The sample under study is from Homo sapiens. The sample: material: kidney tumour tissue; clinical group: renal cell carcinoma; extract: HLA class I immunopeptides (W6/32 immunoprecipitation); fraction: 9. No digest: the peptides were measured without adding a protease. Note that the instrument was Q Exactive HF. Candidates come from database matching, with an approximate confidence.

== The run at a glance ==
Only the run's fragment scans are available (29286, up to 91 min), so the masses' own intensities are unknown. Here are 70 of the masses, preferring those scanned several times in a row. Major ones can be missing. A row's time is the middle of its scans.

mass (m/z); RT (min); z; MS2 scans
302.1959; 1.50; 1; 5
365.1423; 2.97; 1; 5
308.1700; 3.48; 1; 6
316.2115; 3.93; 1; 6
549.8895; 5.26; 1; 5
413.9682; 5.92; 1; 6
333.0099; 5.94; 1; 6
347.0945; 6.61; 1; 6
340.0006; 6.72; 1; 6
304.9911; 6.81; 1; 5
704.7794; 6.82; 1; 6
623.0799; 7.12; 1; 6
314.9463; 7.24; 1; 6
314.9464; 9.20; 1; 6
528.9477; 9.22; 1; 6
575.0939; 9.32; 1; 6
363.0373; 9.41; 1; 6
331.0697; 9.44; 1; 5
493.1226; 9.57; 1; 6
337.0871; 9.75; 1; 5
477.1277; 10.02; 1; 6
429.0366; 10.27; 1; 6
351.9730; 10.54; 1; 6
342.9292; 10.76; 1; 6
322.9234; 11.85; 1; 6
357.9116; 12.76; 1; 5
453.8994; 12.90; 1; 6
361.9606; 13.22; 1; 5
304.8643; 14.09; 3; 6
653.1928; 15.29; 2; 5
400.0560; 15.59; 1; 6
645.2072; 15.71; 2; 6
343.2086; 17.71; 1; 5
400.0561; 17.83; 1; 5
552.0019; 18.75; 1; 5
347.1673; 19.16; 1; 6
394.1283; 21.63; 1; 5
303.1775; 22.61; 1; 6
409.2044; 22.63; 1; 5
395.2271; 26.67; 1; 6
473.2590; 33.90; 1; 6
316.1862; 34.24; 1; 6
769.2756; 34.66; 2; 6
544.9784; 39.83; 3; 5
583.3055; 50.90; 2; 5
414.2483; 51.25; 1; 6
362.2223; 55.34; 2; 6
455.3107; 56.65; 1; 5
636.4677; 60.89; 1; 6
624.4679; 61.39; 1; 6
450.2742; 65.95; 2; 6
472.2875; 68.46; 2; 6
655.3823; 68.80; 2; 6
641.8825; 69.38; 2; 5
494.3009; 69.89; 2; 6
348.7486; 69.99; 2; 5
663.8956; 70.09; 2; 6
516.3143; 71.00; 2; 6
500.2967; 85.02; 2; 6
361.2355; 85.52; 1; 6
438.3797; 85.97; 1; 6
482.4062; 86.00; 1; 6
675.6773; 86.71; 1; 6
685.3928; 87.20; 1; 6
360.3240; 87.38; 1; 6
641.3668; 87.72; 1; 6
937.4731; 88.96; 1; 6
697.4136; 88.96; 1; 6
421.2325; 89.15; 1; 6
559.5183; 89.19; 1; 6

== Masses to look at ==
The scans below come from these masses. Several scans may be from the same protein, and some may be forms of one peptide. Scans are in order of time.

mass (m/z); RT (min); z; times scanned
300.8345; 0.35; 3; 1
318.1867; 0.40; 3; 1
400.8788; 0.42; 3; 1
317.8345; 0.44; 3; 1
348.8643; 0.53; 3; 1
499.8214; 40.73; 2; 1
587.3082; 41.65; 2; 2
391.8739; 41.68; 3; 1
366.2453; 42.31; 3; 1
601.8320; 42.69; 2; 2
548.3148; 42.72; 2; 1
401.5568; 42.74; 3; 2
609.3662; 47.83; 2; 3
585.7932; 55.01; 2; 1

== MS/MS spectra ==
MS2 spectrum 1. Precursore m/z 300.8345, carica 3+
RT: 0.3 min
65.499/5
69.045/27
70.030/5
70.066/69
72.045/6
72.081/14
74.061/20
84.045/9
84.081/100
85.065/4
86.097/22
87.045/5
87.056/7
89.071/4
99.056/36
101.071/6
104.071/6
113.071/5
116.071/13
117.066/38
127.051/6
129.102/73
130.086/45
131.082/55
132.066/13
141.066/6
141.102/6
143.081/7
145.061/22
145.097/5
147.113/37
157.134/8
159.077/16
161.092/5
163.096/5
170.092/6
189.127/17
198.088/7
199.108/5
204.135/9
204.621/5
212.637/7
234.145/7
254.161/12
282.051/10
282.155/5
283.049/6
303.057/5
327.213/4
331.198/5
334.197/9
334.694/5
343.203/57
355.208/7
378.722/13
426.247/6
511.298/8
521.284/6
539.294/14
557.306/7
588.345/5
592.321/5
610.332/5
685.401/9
Rank 1: GSAPRTPSK (almost certain)
From: Protein regulator of cytokinesis 1 (PRC1, O43663)
Explained peaks:
65.499/5 ?
69.045/27 ?
70.030/5 ?
70.066/69 immonium P
72.045/6 ?
72.081/14 ?
74.061/20 y1++
84.045/9 ?
84.081/100 immonium K-NH3
85.065/4 ?
86.097/22 ?
87.045/5 ?
87.056/7 ?
89.071/4 ?
99.056/36 ?
101.071/6 ?
104.071/6 ?
113.071/5 ?
116.071/13 ?
117.066/38 a2
127.051/6 b2-H2O
129.102/73 y1-H2O
130.086/45 y1-NH3
131.082/55 ?
132.066/13 ?
141.066/6 ?
141.102/6 ?
143.081/7 ?
145.061/22 b2
145.097/5 ?
147.113/37 y1
157.134/8 ?
159.077/16 ?
161.092/5 ?
163.096/5 ?
170.092/6 ?
189.127/17 ?
198.088/7 b3-H2O
199.108/5 ?
204.135/9 ?
204.621/5 ?
212.637/7 ?
234.145/7 y2
254.161/12 ?
282.051/10 ?
282.155/5 ?
283.049/6 ?
303.057/5 ?
327.213/4 ?
331.198/5 y3
334.197/9 y6-H2O++
334.694/5 ?
343.203/57 y6++
355.208/7 int. PRT
378.722/13 y7++
426.247/6 int. APRT
511.298/8 ?
521.284/6 ?
539.294/14 int. PRTPS
557.306/7 ?
588.345/5 y5
592.321/5 ?
610.332/5 ?
685.401/9 y6

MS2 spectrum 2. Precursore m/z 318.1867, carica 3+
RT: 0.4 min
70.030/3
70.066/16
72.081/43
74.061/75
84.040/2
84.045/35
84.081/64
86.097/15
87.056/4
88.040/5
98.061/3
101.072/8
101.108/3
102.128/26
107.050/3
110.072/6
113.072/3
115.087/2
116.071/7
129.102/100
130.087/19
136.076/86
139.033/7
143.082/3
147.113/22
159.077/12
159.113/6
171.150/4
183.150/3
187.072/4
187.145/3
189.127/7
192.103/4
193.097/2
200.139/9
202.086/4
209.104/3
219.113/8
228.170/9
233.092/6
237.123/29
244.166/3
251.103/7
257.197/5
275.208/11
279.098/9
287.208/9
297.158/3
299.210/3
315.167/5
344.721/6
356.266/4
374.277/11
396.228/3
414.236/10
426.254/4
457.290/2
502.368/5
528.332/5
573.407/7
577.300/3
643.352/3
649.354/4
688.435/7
Rank 1: TYDAKVKK (almost certain)
From: Tubulin polymerization-promoting protein family member 3 (TPPP3, Q9BW30)
Explained peaks:
70.030/3 ?
70.066/16 ?
72.081/43 immonium V
74.061/75 y1++
84.040/2 ?
84.045/35 ?
84.081/64 immonium K-NH3
86.097/15 ?
87.056/4 ?
88.040/5 immonium D
98.061/3 ?
101.072/8 ?
101.108/3 immonium K
102.128/26 ?
107.050/3 ?
110.072/6 ?
113.072/3 ?
115.087/2 ?
116.071/7 ?
129.102/100 y1-H2O
130.087/19 y1-NH3
136.076/86 immonium Y
139.033/7 ?
143.082/3 ?
147.113/22 y1
159.077/12 int. DA-CO
159.113/6 ?
171.150/4 ?
183.150/3 ?
187.072/4 int. DA
187.145/3 ?
189.127/7 ?
192.103/4 ?
193.097/2 ?
200.139/9 int. AK
202.086/4 ?
209.104/3 ?
219.113/8 ?
228.170/9 int. KV
233.092/6 ?
237.123/29 a2
244.166/3 ?
251.103/7 int. YD-CO
257.197/5 y2-H2O
275.208/11 y2
279.098/9 int. YD
287.208/9 y5++
297.158/3 ?
299.210/3 int. AKV
315.167/5 int. DAK
344.721/6 y6++
356.266/4 y3-H2O
374.277/11 y3
396.228/3 ?
414.236/10 int. DAKV
426.254/4 y7++
457.290/2 ?
502.368/5 y4
528.332/5 ?
573.407/7 y5
577.300/3 ?
643.352/3 ?
649.354/4 ?
688.435/7 y6

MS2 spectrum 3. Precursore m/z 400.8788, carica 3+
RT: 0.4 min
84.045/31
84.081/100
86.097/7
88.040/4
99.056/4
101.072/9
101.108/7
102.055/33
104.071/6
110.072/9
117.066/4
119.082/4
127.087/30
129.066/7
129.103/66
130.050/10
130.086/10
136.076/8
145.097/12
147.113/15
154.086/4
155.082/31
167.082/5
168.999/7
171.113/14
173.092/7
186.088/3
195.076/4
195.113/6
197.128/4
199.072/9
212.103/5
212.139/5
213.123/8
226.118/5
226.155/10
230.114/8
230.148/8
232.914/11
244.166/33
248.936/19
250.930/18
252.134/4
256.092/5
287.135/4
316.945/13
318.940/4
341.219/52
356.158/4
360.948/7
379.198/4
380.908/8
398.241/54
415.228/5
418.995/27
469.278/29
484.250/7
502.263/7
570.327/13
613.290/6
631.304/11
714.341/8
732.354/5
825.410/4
Rank 1: KTQGSETAGPPK (almost certain)
From: Surfeit locus protein 6 (SURF6, O75683)
Explained peaks:
84.045/31 immonium E-H2O
84.081/100 immonium K-NH3
86.097/7 ?
88.040/4 ?
99.056/4 ?
101.072/9 immonium Q
101.108/7 a1
102.055/33 immonium E
104.071/6 ?
110.072/9 ?
117.066/4 ?
119.082/4 ?
127.087/30 ?
129.066/7 ?
129.103/66 y1-H2O
130.050/10 ?
130.086/10 y1-NH3
136.076/8 ?
145.097/12 ?
147.113/15 y1
154.086/4 ?
155.082/31 ?
167.082/5 ?
168.999/7 ?
171.113/14 y3++
173.092/7 ?
186.088/3 ?
195.076/4 ?
195.113/6 ?
197.128/4 ?
199.072/9 ?
212.103/5 int. TAG-H2O
212.139/5 b2-H2O
213.123/8 b2-NH3
226.118/5 int. AGP
226.155/10 y2-H2O
230.114/8 int. TAG
230.148/8 b2
232.914/11 ?
244.166/33 y2
248.936/19 ?
250.930/18 ?
252.134/4 int. GPP
256.092/5 ?
287.135/4 int. TQG
316.945/13 ?
318.940/4 ?
341.219/52 y3
356.158/4 ?
360.948/7 ?
379.198/4 ?
380.908/8 ?
398.241/54 y4
415.228/5 b4
418.995/27 ?
469.278/29 y5
484.250/7 b5-H2O
502.263/7 b5
570.327/13 y6
613.290/6 b6-H2O
631.304/11 b6
714.341/8 b7-H2O
732.354/5 b7
825.410/4 y9-H2O

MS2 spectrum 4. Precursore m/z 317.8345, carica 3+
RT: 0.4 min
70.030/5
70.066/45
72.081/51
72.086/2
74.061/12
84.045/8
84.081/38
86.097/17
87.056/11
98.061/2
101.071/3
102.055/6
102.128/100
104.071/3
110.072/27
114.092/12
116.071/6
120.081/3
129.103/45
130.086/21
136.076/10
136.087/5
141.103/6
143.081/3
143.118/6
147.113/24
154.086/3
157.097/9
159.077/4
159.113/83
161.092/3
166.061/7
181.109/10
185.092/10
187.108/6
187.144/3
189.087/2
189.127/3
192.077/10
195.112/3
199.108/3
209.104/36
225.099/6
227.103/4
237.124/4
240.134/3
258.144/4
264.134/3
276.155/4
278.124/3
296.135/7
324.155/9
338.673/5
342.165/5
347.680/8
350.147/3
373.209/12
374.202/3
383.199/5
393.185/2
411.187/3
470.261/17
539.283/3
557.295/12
Rank 1: SVAHSPPEK (almost certain)
From: Uncharacterized protein C15orf39 (C15orf39, Q6ZRI6)
Explained peaks:
70.030/5 ?
70.066/45 immonium P
72.081/51 immonium V
72.086/2 ?
74.061/12 y1++
84.045/8 immonium E-H2O
84.081/38 immonium K-NH3
86.097/17 ?
87.056/11 ?
98.061/2 ?
101.071/3 ?
102.055/6 immonium E
102.128/100 ?
104.071/3 ?
110.072/27 immonium H
114.092/12 ?
116.071/6 ?
120.081/3 ?
129.103/45 y1-H2O
130.086/21 y1-NH3
136.076/10 ?
136.087/5 ?
141.103/6 ?
143.081/3 ?
143.118/6 ?
147.113/24 y1
154.086/3 ?
157.097/9 int. SP-CO
159.077/4 ?
159.113/83 a2
161.092/3 ?
166.061/7 ?
181.109/10 int. AH-CO
185.092/10 int. SP
187.108/6 b2
187.144/3 ?
189.087/2 ?
189.127/3 ?
192.077/10 ?
195.112/3 int. PP
199.108/3 int. PE-CO
209.104/36 int. AH
225.099/6 int. HS
227.103/4 int. PE
237.124/4 ?
240.134/3 b3-H2O
258.144/4 b3
264.134/3 ?
276.155/4 y2
278.124/3 int. AHS-H2O
296.135/7 int. AHS
324.155/9 int. PPE
338.673/5 b7++
342.165/5 ?
347.680/8 y6++
350.147/3 ?
373.209/12 y3
374.202/3 ?
383.199/5 y7++
393.185/2 ?
411.187/3 int. SPPE
470.261/17 y4
539.283/3 y5-H2O
557.295/12 y5

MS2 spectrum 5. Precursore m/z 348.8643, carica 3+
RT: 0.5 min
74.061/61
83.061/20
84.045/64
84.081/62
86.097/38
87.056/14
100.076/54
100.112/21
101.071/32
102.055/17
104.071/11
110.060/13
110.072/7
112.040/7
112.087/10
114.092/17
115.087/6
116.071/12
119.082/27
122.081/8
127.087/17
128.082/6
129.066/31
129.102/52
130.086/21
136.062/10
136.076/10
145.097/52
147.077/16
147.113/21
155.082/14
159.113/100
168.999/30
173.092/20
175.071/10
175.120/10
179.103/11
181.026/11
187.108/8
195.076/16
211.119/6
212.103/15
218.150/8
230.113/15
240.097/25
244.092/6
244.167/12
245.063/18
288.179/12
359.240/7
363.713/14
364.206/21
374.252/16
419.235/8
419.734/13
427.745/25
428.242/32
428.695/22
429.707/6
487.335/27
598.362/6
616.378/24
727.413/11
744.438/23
Rank 1: ATQQELRAK (almost certain)
From: Myosin-11 (MYH11, P35749)
Explained peaks:
74.061/61 y1++
83.061/20 ?
84.045/64 immonium E-H2O
84.081/62 immonium K-NH3
86.097/38 immonium L/I
87.056/14 ?
100.076/54 ?
100.112/21 ?
101.071/32 immonium Q
102.055/17 immonium E
104.071/11 ?
110.060/13 ?
110.072/7 ?
112.040/7 ?
112.087/10 immonium R-NH3
114.092/17 ?
115.087/6 ?
116.071/12 ?
119.082/27 ?
122.081/8 ?
127.087/17 ?
128.082/6 ?
129.066/31 ?
129.102/52 y1-H2O
130.086/21 y1-NH3
136.062/10 ?
136.076/10 ?
145.097/52 a2
147.077/16 ?
147.113/21 y1
155.082/14 b2-H2O
159.113/100 ?
168.999/30 ?
173.092/20 b2
175.071/10 ?
175.120/10 ?
179.103/11 ?
181.026/11 ?
187.108/8 ?
195.076/16 ?
211.119/6 ?
212.103/15 ?
218.150/8 y2
230.113/15 ?
240.097/25 ?
244.092/6 ?
244.167/12 ?
245.063/18 ?
288.179/12 ?
359.240/7 ?
363.713/14 y6-H2O++
364.206/21 y6-NH3++
374.252/16 y3
419.235/8 ?
419.734/13 ?
427.745/25 y7-H2O++
428.242/32 y7-NH3++
428.695/22 ?
429.707/6 ?
487.335/27 y4
598.362/6 y5-H2O
616.378/24 y5
727.413/11 y6-NH3
744.438/23 y6

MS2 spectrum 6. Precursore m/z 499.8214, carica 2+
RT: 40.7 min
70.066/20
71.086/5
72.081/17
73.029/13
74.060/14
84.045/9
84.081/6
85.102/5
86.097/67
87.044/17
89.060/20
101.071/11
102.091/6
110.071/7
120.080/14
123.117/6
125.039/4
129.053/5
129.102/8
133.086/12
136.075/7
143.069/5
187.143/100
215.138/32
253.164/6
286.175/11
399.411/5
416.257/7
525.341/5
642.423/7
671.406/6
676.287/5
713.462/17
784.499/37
Rank 1: TLAAIIRQL (almost certain)
From: Actin-binding protein WASF3 (WASF3, Q9UPY6)
Explained peaks:
70.066/20 ?
71.086/5 ?
72.081/17 ?
73.029/13 ?
74.060/14 a1
84.045/9 immonium Q-NH3
84.081/6 ?
85.102/5 ?
86.097/67 immonium L/I
87.044/17 ?
89.060/20 ?
101.071/11 immonium Q
102.091/6 ?
110.071/7 ?
120.080/14 ?
123.117/6 ?
125.039/4 ?
129.053/5 ?
129.102/8 ?
133.086/12 ?
136.075/7 ?
143.069/5 ?
187.143/100 a2
215.138/32 b2
253.164/6 ?
286.175/11 b3
399.411/5 ?
416.257/7 y3
525.341/5 ?
642.423/7 y5
671.406/6 ?
676.287/5 ?
713.462/17 y6
784.499/37 y7

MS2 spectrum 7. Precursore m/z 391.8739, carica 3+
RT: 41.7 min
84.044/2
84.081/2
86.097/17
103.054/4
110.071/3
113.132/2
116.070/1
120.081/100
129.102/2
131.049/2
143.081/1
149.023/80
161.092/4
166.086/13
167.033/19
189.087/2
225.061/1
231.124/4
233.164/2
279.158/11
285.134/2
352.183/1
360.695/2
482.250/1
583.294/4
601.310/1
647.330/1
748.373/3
Rank 1: TSFKHFIFF (highly likely)
From: MOB kinase activator 1A (MOB1A, Q9H8S9) (or a close relative)
Explained peaks:
84.044/2 ?
84.081/2 immonium K-NH3
86.097/17 immonium L/I
103.054/4 ?
110.071/3 immonium H
113.132/2 ?
116.070/1 ?
120.081/100 immonium F
129.102/2 ?
131.049/2 ?
143.081/1 ?
149.023/80 ?
161.092/4 a2
166.086/13 y1
167.033/19 ?
189.087/2 b2
225.061/1 ?
231.124/4 ?
233.164/2 ?
279.158/11 ?
285.134/2 int. HF
352.183/1 ?
360.695/2 ?
482.250/1 ?
583.294/4 b5-H2O
601.310/1 b5
647.330/1 ?
748.373/3 b6

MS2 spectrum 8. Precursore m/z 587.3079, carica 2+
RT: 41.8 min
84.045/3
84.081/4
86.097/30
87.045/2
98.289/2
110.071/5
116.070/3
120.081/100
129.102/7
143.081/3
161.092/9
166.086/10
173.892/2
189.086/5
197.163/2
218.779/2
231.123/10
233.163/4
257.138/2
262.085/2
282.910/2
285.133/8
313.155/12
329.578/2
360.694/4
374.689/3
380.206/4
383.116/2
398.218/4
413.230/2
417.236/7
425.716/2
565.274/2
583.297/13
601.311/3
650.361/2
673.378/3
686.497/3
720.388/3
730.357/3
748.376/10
Same neutral mass as scan 7, in a different charge state and at about the same time. Shared peaks include scan 7's b2, b5, b6 and y1.
Rank 1: TSFKHFIFF (highly likely)
From: MOB kinase activator 1A (MOB1A, Q9H8S9) (or a close relative)
Explained peaks:
84.045/3 ?
84.081/4 immonium K-NH3
86.097/30 immonium L/I
87.045/2 ?
98.289/2 ?
110.071/5 immonium H
116.070/3 ?
120.081/100 immonium F
129.102/7 ?
143.081/3 ?
161.092/9 a2
166.086/10 y1
173.892/2 ?
189.086/5 b2
197.163/2 ?
218.779/2 ?
231.123/10 ?
233.163/4 ?
257.138/2 int. HF-CO
262.085/2 ?
282.910/2 ?
285.133/8 int. HF
313.155/12 y2
329.578/2 ?
360.694/4 ?
374.689/3 b6++
380.206/4 ?
383.116/2 ?
398.218/4 int. HFI
413.230/2 int. FKH
417.236/7 ?
425.716/2 ?
565.274/2 ?
583.297/13 b5-H2O
601.311/3 b5
650.361/2 ?
673.378/3 ?
686.497/3 ?
720.388/3 ?
730.357/3 b6-H2O
748.376/10 b6

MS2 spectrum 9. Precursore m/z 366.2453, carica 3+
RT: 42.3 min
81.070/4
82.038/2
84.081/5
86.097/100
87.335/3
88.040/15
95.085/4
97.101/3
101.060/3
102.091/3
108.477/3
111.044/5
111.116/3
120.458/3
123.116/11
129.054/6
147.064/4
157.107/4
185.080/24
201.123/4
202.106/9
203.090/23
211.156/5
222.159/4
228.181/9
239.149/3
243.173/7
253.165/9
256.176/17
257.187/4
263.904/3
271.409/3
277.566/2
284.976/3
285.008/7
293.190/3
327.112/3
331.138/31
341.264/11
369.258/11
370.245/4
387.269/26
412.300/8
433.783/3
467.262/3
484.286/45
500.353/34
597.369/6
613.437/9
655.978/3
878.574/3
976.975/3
Rank 1: RVIDLLRVI (almost certain)
From: Ataxin-10 (ATXN10, Q9UBB4)
Explained peaks:
81.070/4 ?
82.038/2 ?
84.081/5 ?
86.097/100 immonium L/I
87.335/3 ?
88.040/15 immonium D
95.085/4 ?
97.101/3 ?
101.060/3 ?
102.091/3 ?
108.477/3 ?
111.044/5 ?
111.116/3 ?
120.458/3 ?
123.116/11 ?
129.054/6 ?
147.064/4 ?
157.107/4 ?
185.080/24 ?
201.123/4 ?
202.106/9 ?
203.090/23 ?
211.156/5 ?
222.159/4 ?
228.181/9 a2
239.149/3 b2-NH3
243.173/7 ?
253.165/9 ?
256.176/17 b2
257.187/4 ?
263.904/3 ?
271.409/3 ?
277.566/2 ?
284.976/3 ?
285.008/7 ?
293.190/3 ?
327.112/3 ?
331.138/31 ?
341.264/11 a3
369.258/11 b3
370.245/4 y3-NH3
387.269/26 y3
412.300/8 ?
433.783/3 b7++
467.262/3 b4-NH3
484.286/45 b4
500.353/34 y4
597.369/6 b5
613.437/9 y5
655.978/3 ?
878.574/3 ?
976.975/3 ?

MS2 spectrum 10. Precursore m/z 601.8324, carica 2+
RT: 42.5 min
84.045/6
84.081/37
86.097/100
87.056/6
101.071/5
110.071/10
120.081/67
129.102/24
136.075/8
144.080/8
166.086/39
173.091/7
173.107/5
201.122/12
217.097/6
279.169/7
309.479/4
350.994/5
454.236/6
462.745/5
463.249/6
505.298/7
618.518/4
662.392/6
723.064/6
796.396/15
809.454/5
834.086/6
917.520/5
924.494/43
Rank 1: KTRYIFDLF (almost certain)
From: Protein BUD31 homolog (BUD31, P41223)
Explained peaks:
84.045/6 ?
84.081/37 immonium K-NH3
86.097/100 immonium L/I
87.056/6 ?
101.071/5 ?
110.071/10 ?
120.081/67 immonium F
129.102/24 ?
136.075/8 immonium Y
144.080/8 ?
166.086/39 y1
173.091/7 ?
173.107/5 ?
201.122/12 ?
217.097/6 ?
279.169/7 y2
309.479/4 ?
350.994/5 ?
454.236/6 b7-NH3++
462.745/5 b7++
463.249/6 ?
505.298/7 ?
618.518/4 ?
662.392/6 b5
723.064/6 ?
796.396/15 ?
809.454/5 b6
834.086/6 ?
917.520/5 ?
924.494/43 b7

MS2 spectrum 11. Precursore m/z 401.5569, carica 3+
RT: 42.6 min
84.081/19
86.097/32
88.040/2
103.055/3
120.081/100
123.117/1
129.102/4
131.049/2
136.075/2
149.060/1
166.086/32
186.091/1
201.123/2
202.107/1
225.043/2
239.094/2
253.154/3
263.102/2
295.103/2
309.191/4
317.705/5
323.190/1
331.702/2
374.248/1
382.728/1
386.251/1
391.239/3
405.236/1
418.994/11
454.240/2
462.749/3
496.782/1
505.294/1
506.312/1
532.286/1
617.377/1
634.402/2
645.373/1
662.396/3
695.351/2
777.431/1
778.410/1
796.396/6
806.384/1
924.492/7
The same neutral mass as scan 10, in a different charge state and at about the same time. The peaks in common include that scan's b5, b7, b7++ and y1.
Rank 1: KTRYIFDLF (almost certain)
From: Protein BUD31 homolog (BUD31, P41223)
Explained peaks:
84.081/19 immonium K-NH3
86.097/32 immonium L/I
88.040/2 immonium D
103.055/3 ?
120.081/100 immonium F
123.117/1 ?
129.102/4 ?
131.049/2 ?
136.075/2 immonium Y
149.060/1 ?
166.086/32 y1
186.091/1 ?
201.123/2 ?
202.107/1 ?
225.043/2 ?
239.094/2 ?
253.154/3 ?
263.102/2 int. FD
295.103/2 ?
309.191/4 ?
317.705/5 ?
323.190/1 b5-NH3++
331.702/2 b5++
374.248/1 ?
382.728/1 ?
386.251/1 b3
391.239/3 ?
405.236/1 b6++
418.994/11 ?
454.240/2 b7-NH3++
462.749/3 b7++
496.782/1 ?
505.294/1 ?
506.312/1 ?
532.286/1 b4-NH3
617.377/1 ?
634.402/2 a5
645.373/1 b5-NH3
662.396/3 b5
695.351/2 ?
777.431/1 ?
778.410/1 ?
796.396/6 ?
806.384/1 ?
924.492/7 b7

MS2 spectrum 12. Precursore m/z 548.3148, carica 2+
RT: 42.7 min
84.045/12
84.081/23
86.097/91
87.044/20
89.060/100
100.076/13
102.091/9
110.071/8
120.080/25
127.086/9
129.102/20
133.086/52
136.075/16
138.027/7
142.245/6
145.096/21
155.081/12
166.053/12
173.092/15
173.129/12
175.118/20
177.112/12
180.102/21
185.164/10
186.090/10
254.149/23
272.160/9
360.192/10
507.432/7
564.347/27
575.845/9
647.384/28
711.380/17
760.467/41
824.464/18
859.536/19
Rank 1: ATVLM(ox)YILR (highly likely)
From: E3 ubiquitin-protein ligase RNF139 (RNF139, Q8WU17)
Explained peaks:
84.045/12 ?
84.081/23 ?
86.097/91 immonium L/I
87.044/20 ?
89.060/100 ?
100.076/13 ?
102.091/9 ?
110.071/8 ?
120.080/25 ?
127.086/9 ?
129.102/20 ?
133.086/52 ?
136.075/16 immonium Y
138.027/7 ?
142.245/6 ?
145.096/21 a2
155.081/12 b2-H2O
166.053/12 ?
173.092/15 b2
173.129/12 ?
175.118/20 y1
177.112/12 ?
180.102/21 ?
185.164/10 ?
186.090/10 ?
254.149/23 b3-H2O
272.160/9 b3
360.192/10 int. VLM(ox)
507.432/7 ?
564.347/27 y4
575.845/9 ?
647.384/28 y5-CH4SO
711.380/17 y5
760.467/41 y6-CH4SO
824.464/18 y6
859.536/19 y7-CH4SO

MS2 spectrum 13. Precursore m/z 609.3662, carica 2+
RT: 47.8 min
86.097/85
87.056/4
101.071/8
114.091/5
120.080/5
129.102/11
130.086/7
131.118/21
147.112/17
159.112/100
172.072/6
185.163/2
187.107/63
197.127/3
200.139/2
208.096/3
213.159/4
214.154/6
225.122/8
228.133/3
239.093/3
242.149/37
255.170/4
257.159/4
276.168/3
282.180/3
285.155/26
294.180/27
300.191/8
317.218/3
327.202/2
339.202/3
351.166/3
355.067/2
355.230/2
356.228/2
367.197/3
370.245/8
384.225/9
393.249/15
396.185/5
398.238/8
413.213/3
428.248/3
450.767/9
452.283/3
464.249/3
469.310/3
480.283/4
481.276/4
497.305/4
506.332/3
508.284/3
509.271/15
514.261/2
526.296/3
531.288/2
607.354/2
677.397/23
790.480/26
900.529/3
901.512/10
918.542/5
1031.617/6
Rank 1: SVLQLGNIVFK (almost certain)
From: Myosin-11 (MYH11, P35749)
Explained peaks:
86.097/85 immonium L/I
87.056/4 immonium N
101.071/8 immonium Q
114.091/5 ?
120.080/5 immonium F
129.102/11 y1-H2O
130.086/7 y1-NH3
131.118/21 ?
147.112/17 y1
159.112/100 a2
172.072/6 int. GN
185.163/2 int. VL-CO
187.107/63 b2
197.127/3 ?
200.139/2 int. NI-CO
208.096/3 ?
213.159/4 int. VL
214.154/6 int. LQ-CO
225.122/8 ?
228.133/3 int. NI
239.093/3 ?
242.149/37 int. LQ
255.170/4 ?
257.159/4 ?
276.168/3 y2-H2O
282.180/3 b3-H2O
285.155/26 int. LGN
294.180/27 y2
300.191/8 b3
317.218/3 ?
327.202/2 int. NIV
339.202/3 y6++
351.166/3 ?
355.067/2 ?
355.230/2 int. LQL
356.228/2 ?
367.197/3 ?
370.245/8 ?
384.225/9 int. GNIV
393.249/15 y3
396.185/5 ?
398.238/8 int. LGNI
413.213/3 int. QLGN
428.248/3 b4
450.767/9 ?
452.283/3 ?
464.249/3 ?
469.310/3 ?
480.283/4 ?
481.276/4 ?
497.305/4 ?
506.332/3 y4
508.284/3 ?
509.271/15 ?
514.261/2 ?
526.296/3 ?
531.288/2 ?
607.354/2 ?
677.397/23 y6
790.480/26 y7
900.529/3 ?
901.512/10 y8-NH3
918.542/5 y8
1031.617/6 y9

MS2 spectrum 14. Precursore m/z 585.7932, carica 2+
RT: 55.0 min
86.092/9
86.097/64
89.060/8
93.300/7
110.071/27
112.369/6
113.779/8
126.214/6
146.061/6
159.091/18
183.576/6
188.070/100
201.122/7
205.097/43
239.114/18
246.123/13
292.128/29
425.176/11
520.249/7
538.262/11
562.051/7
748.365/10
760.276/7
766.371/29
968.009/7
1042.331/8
Rank 1: HTADLLDLSW (almost certain)
From: WD repeat-containing protein 44 (WDR44, Q5JSH3)
Explained peaks:
86.092/9 ?
86.097/64 immonium L/I
89.060/8 ?
93.300/7 ?
110.071/27 immonium H
112.369/6 ?
113.779/8 ?
126.214/6 ?
146.061/6 ?
159.091/18 immonium W
183.576/6 ?
188.070/100 ?
201.122/7 int. LS
205.097/43 y1
239.114/18 b2
246.123/13 ?
292.128/29 y2
425.176/11 b4
520.249/7 ?
538.262/11 b5
562.051/7 ?
748.365/10 b7-H2O
760.276/7 ?
766.371/29 b7
968.009/7 ?
1042.331/8 ?

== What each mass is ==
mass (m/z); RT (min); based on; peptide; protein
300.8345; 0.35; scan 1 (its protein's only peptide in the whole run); GSAPRTPSK; PRC1 (rests on one peptide)
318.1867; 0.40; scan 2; TYDAKVKK; TPPP3
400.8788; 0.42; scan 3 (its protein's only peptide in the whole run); KTQGSETAGPPK; SURF6 (rests on one peptide)
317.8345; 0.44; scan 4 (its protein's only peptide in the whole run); SVAHSPPEK; C15orf39 (rests on one peptide)
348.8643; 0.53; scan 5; ATQQELRAK; MYH11
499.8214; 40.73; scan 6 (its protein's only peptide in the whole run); TLAAIIRQL; WASF3 (rests on one peptide)
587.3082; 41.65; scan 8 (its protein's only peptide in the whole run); TSFKHFIFF; MOB1A (or a close relative) (rests on one peptide)
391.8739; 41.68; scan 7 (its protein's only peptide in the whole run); TSFKHFIFF; MOB1A (or a close relative) (rests on one peptide)
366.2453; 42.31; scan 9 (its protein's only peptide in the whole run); RVIDLLRVI; ATXN10 (rests on one peptide)
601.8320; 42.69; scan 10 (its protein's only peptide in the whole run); KTRYIFDLF; BUD31 (rests on one peptide)
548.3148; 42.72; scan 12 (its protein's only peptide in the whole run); ATVLM(ox)YILR; RNF139 (rests on one peptide)
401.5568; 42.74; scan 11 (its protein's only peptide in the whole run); KTRYIFDLF; BUD31 (rests on one peptide)
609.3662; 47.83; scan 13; SVLQLGNIVFK; MYH11
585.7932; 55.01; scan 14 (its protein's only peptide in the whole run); HTADLLDLSW; WDR44 (rests on one peptide)

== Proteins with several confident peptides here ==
- Scans 5 and 13: 2 peptides of Myosin-11 (MYH11, P35749). These scans cover residues 352-362 and 1163-1171 of its 1972 residues.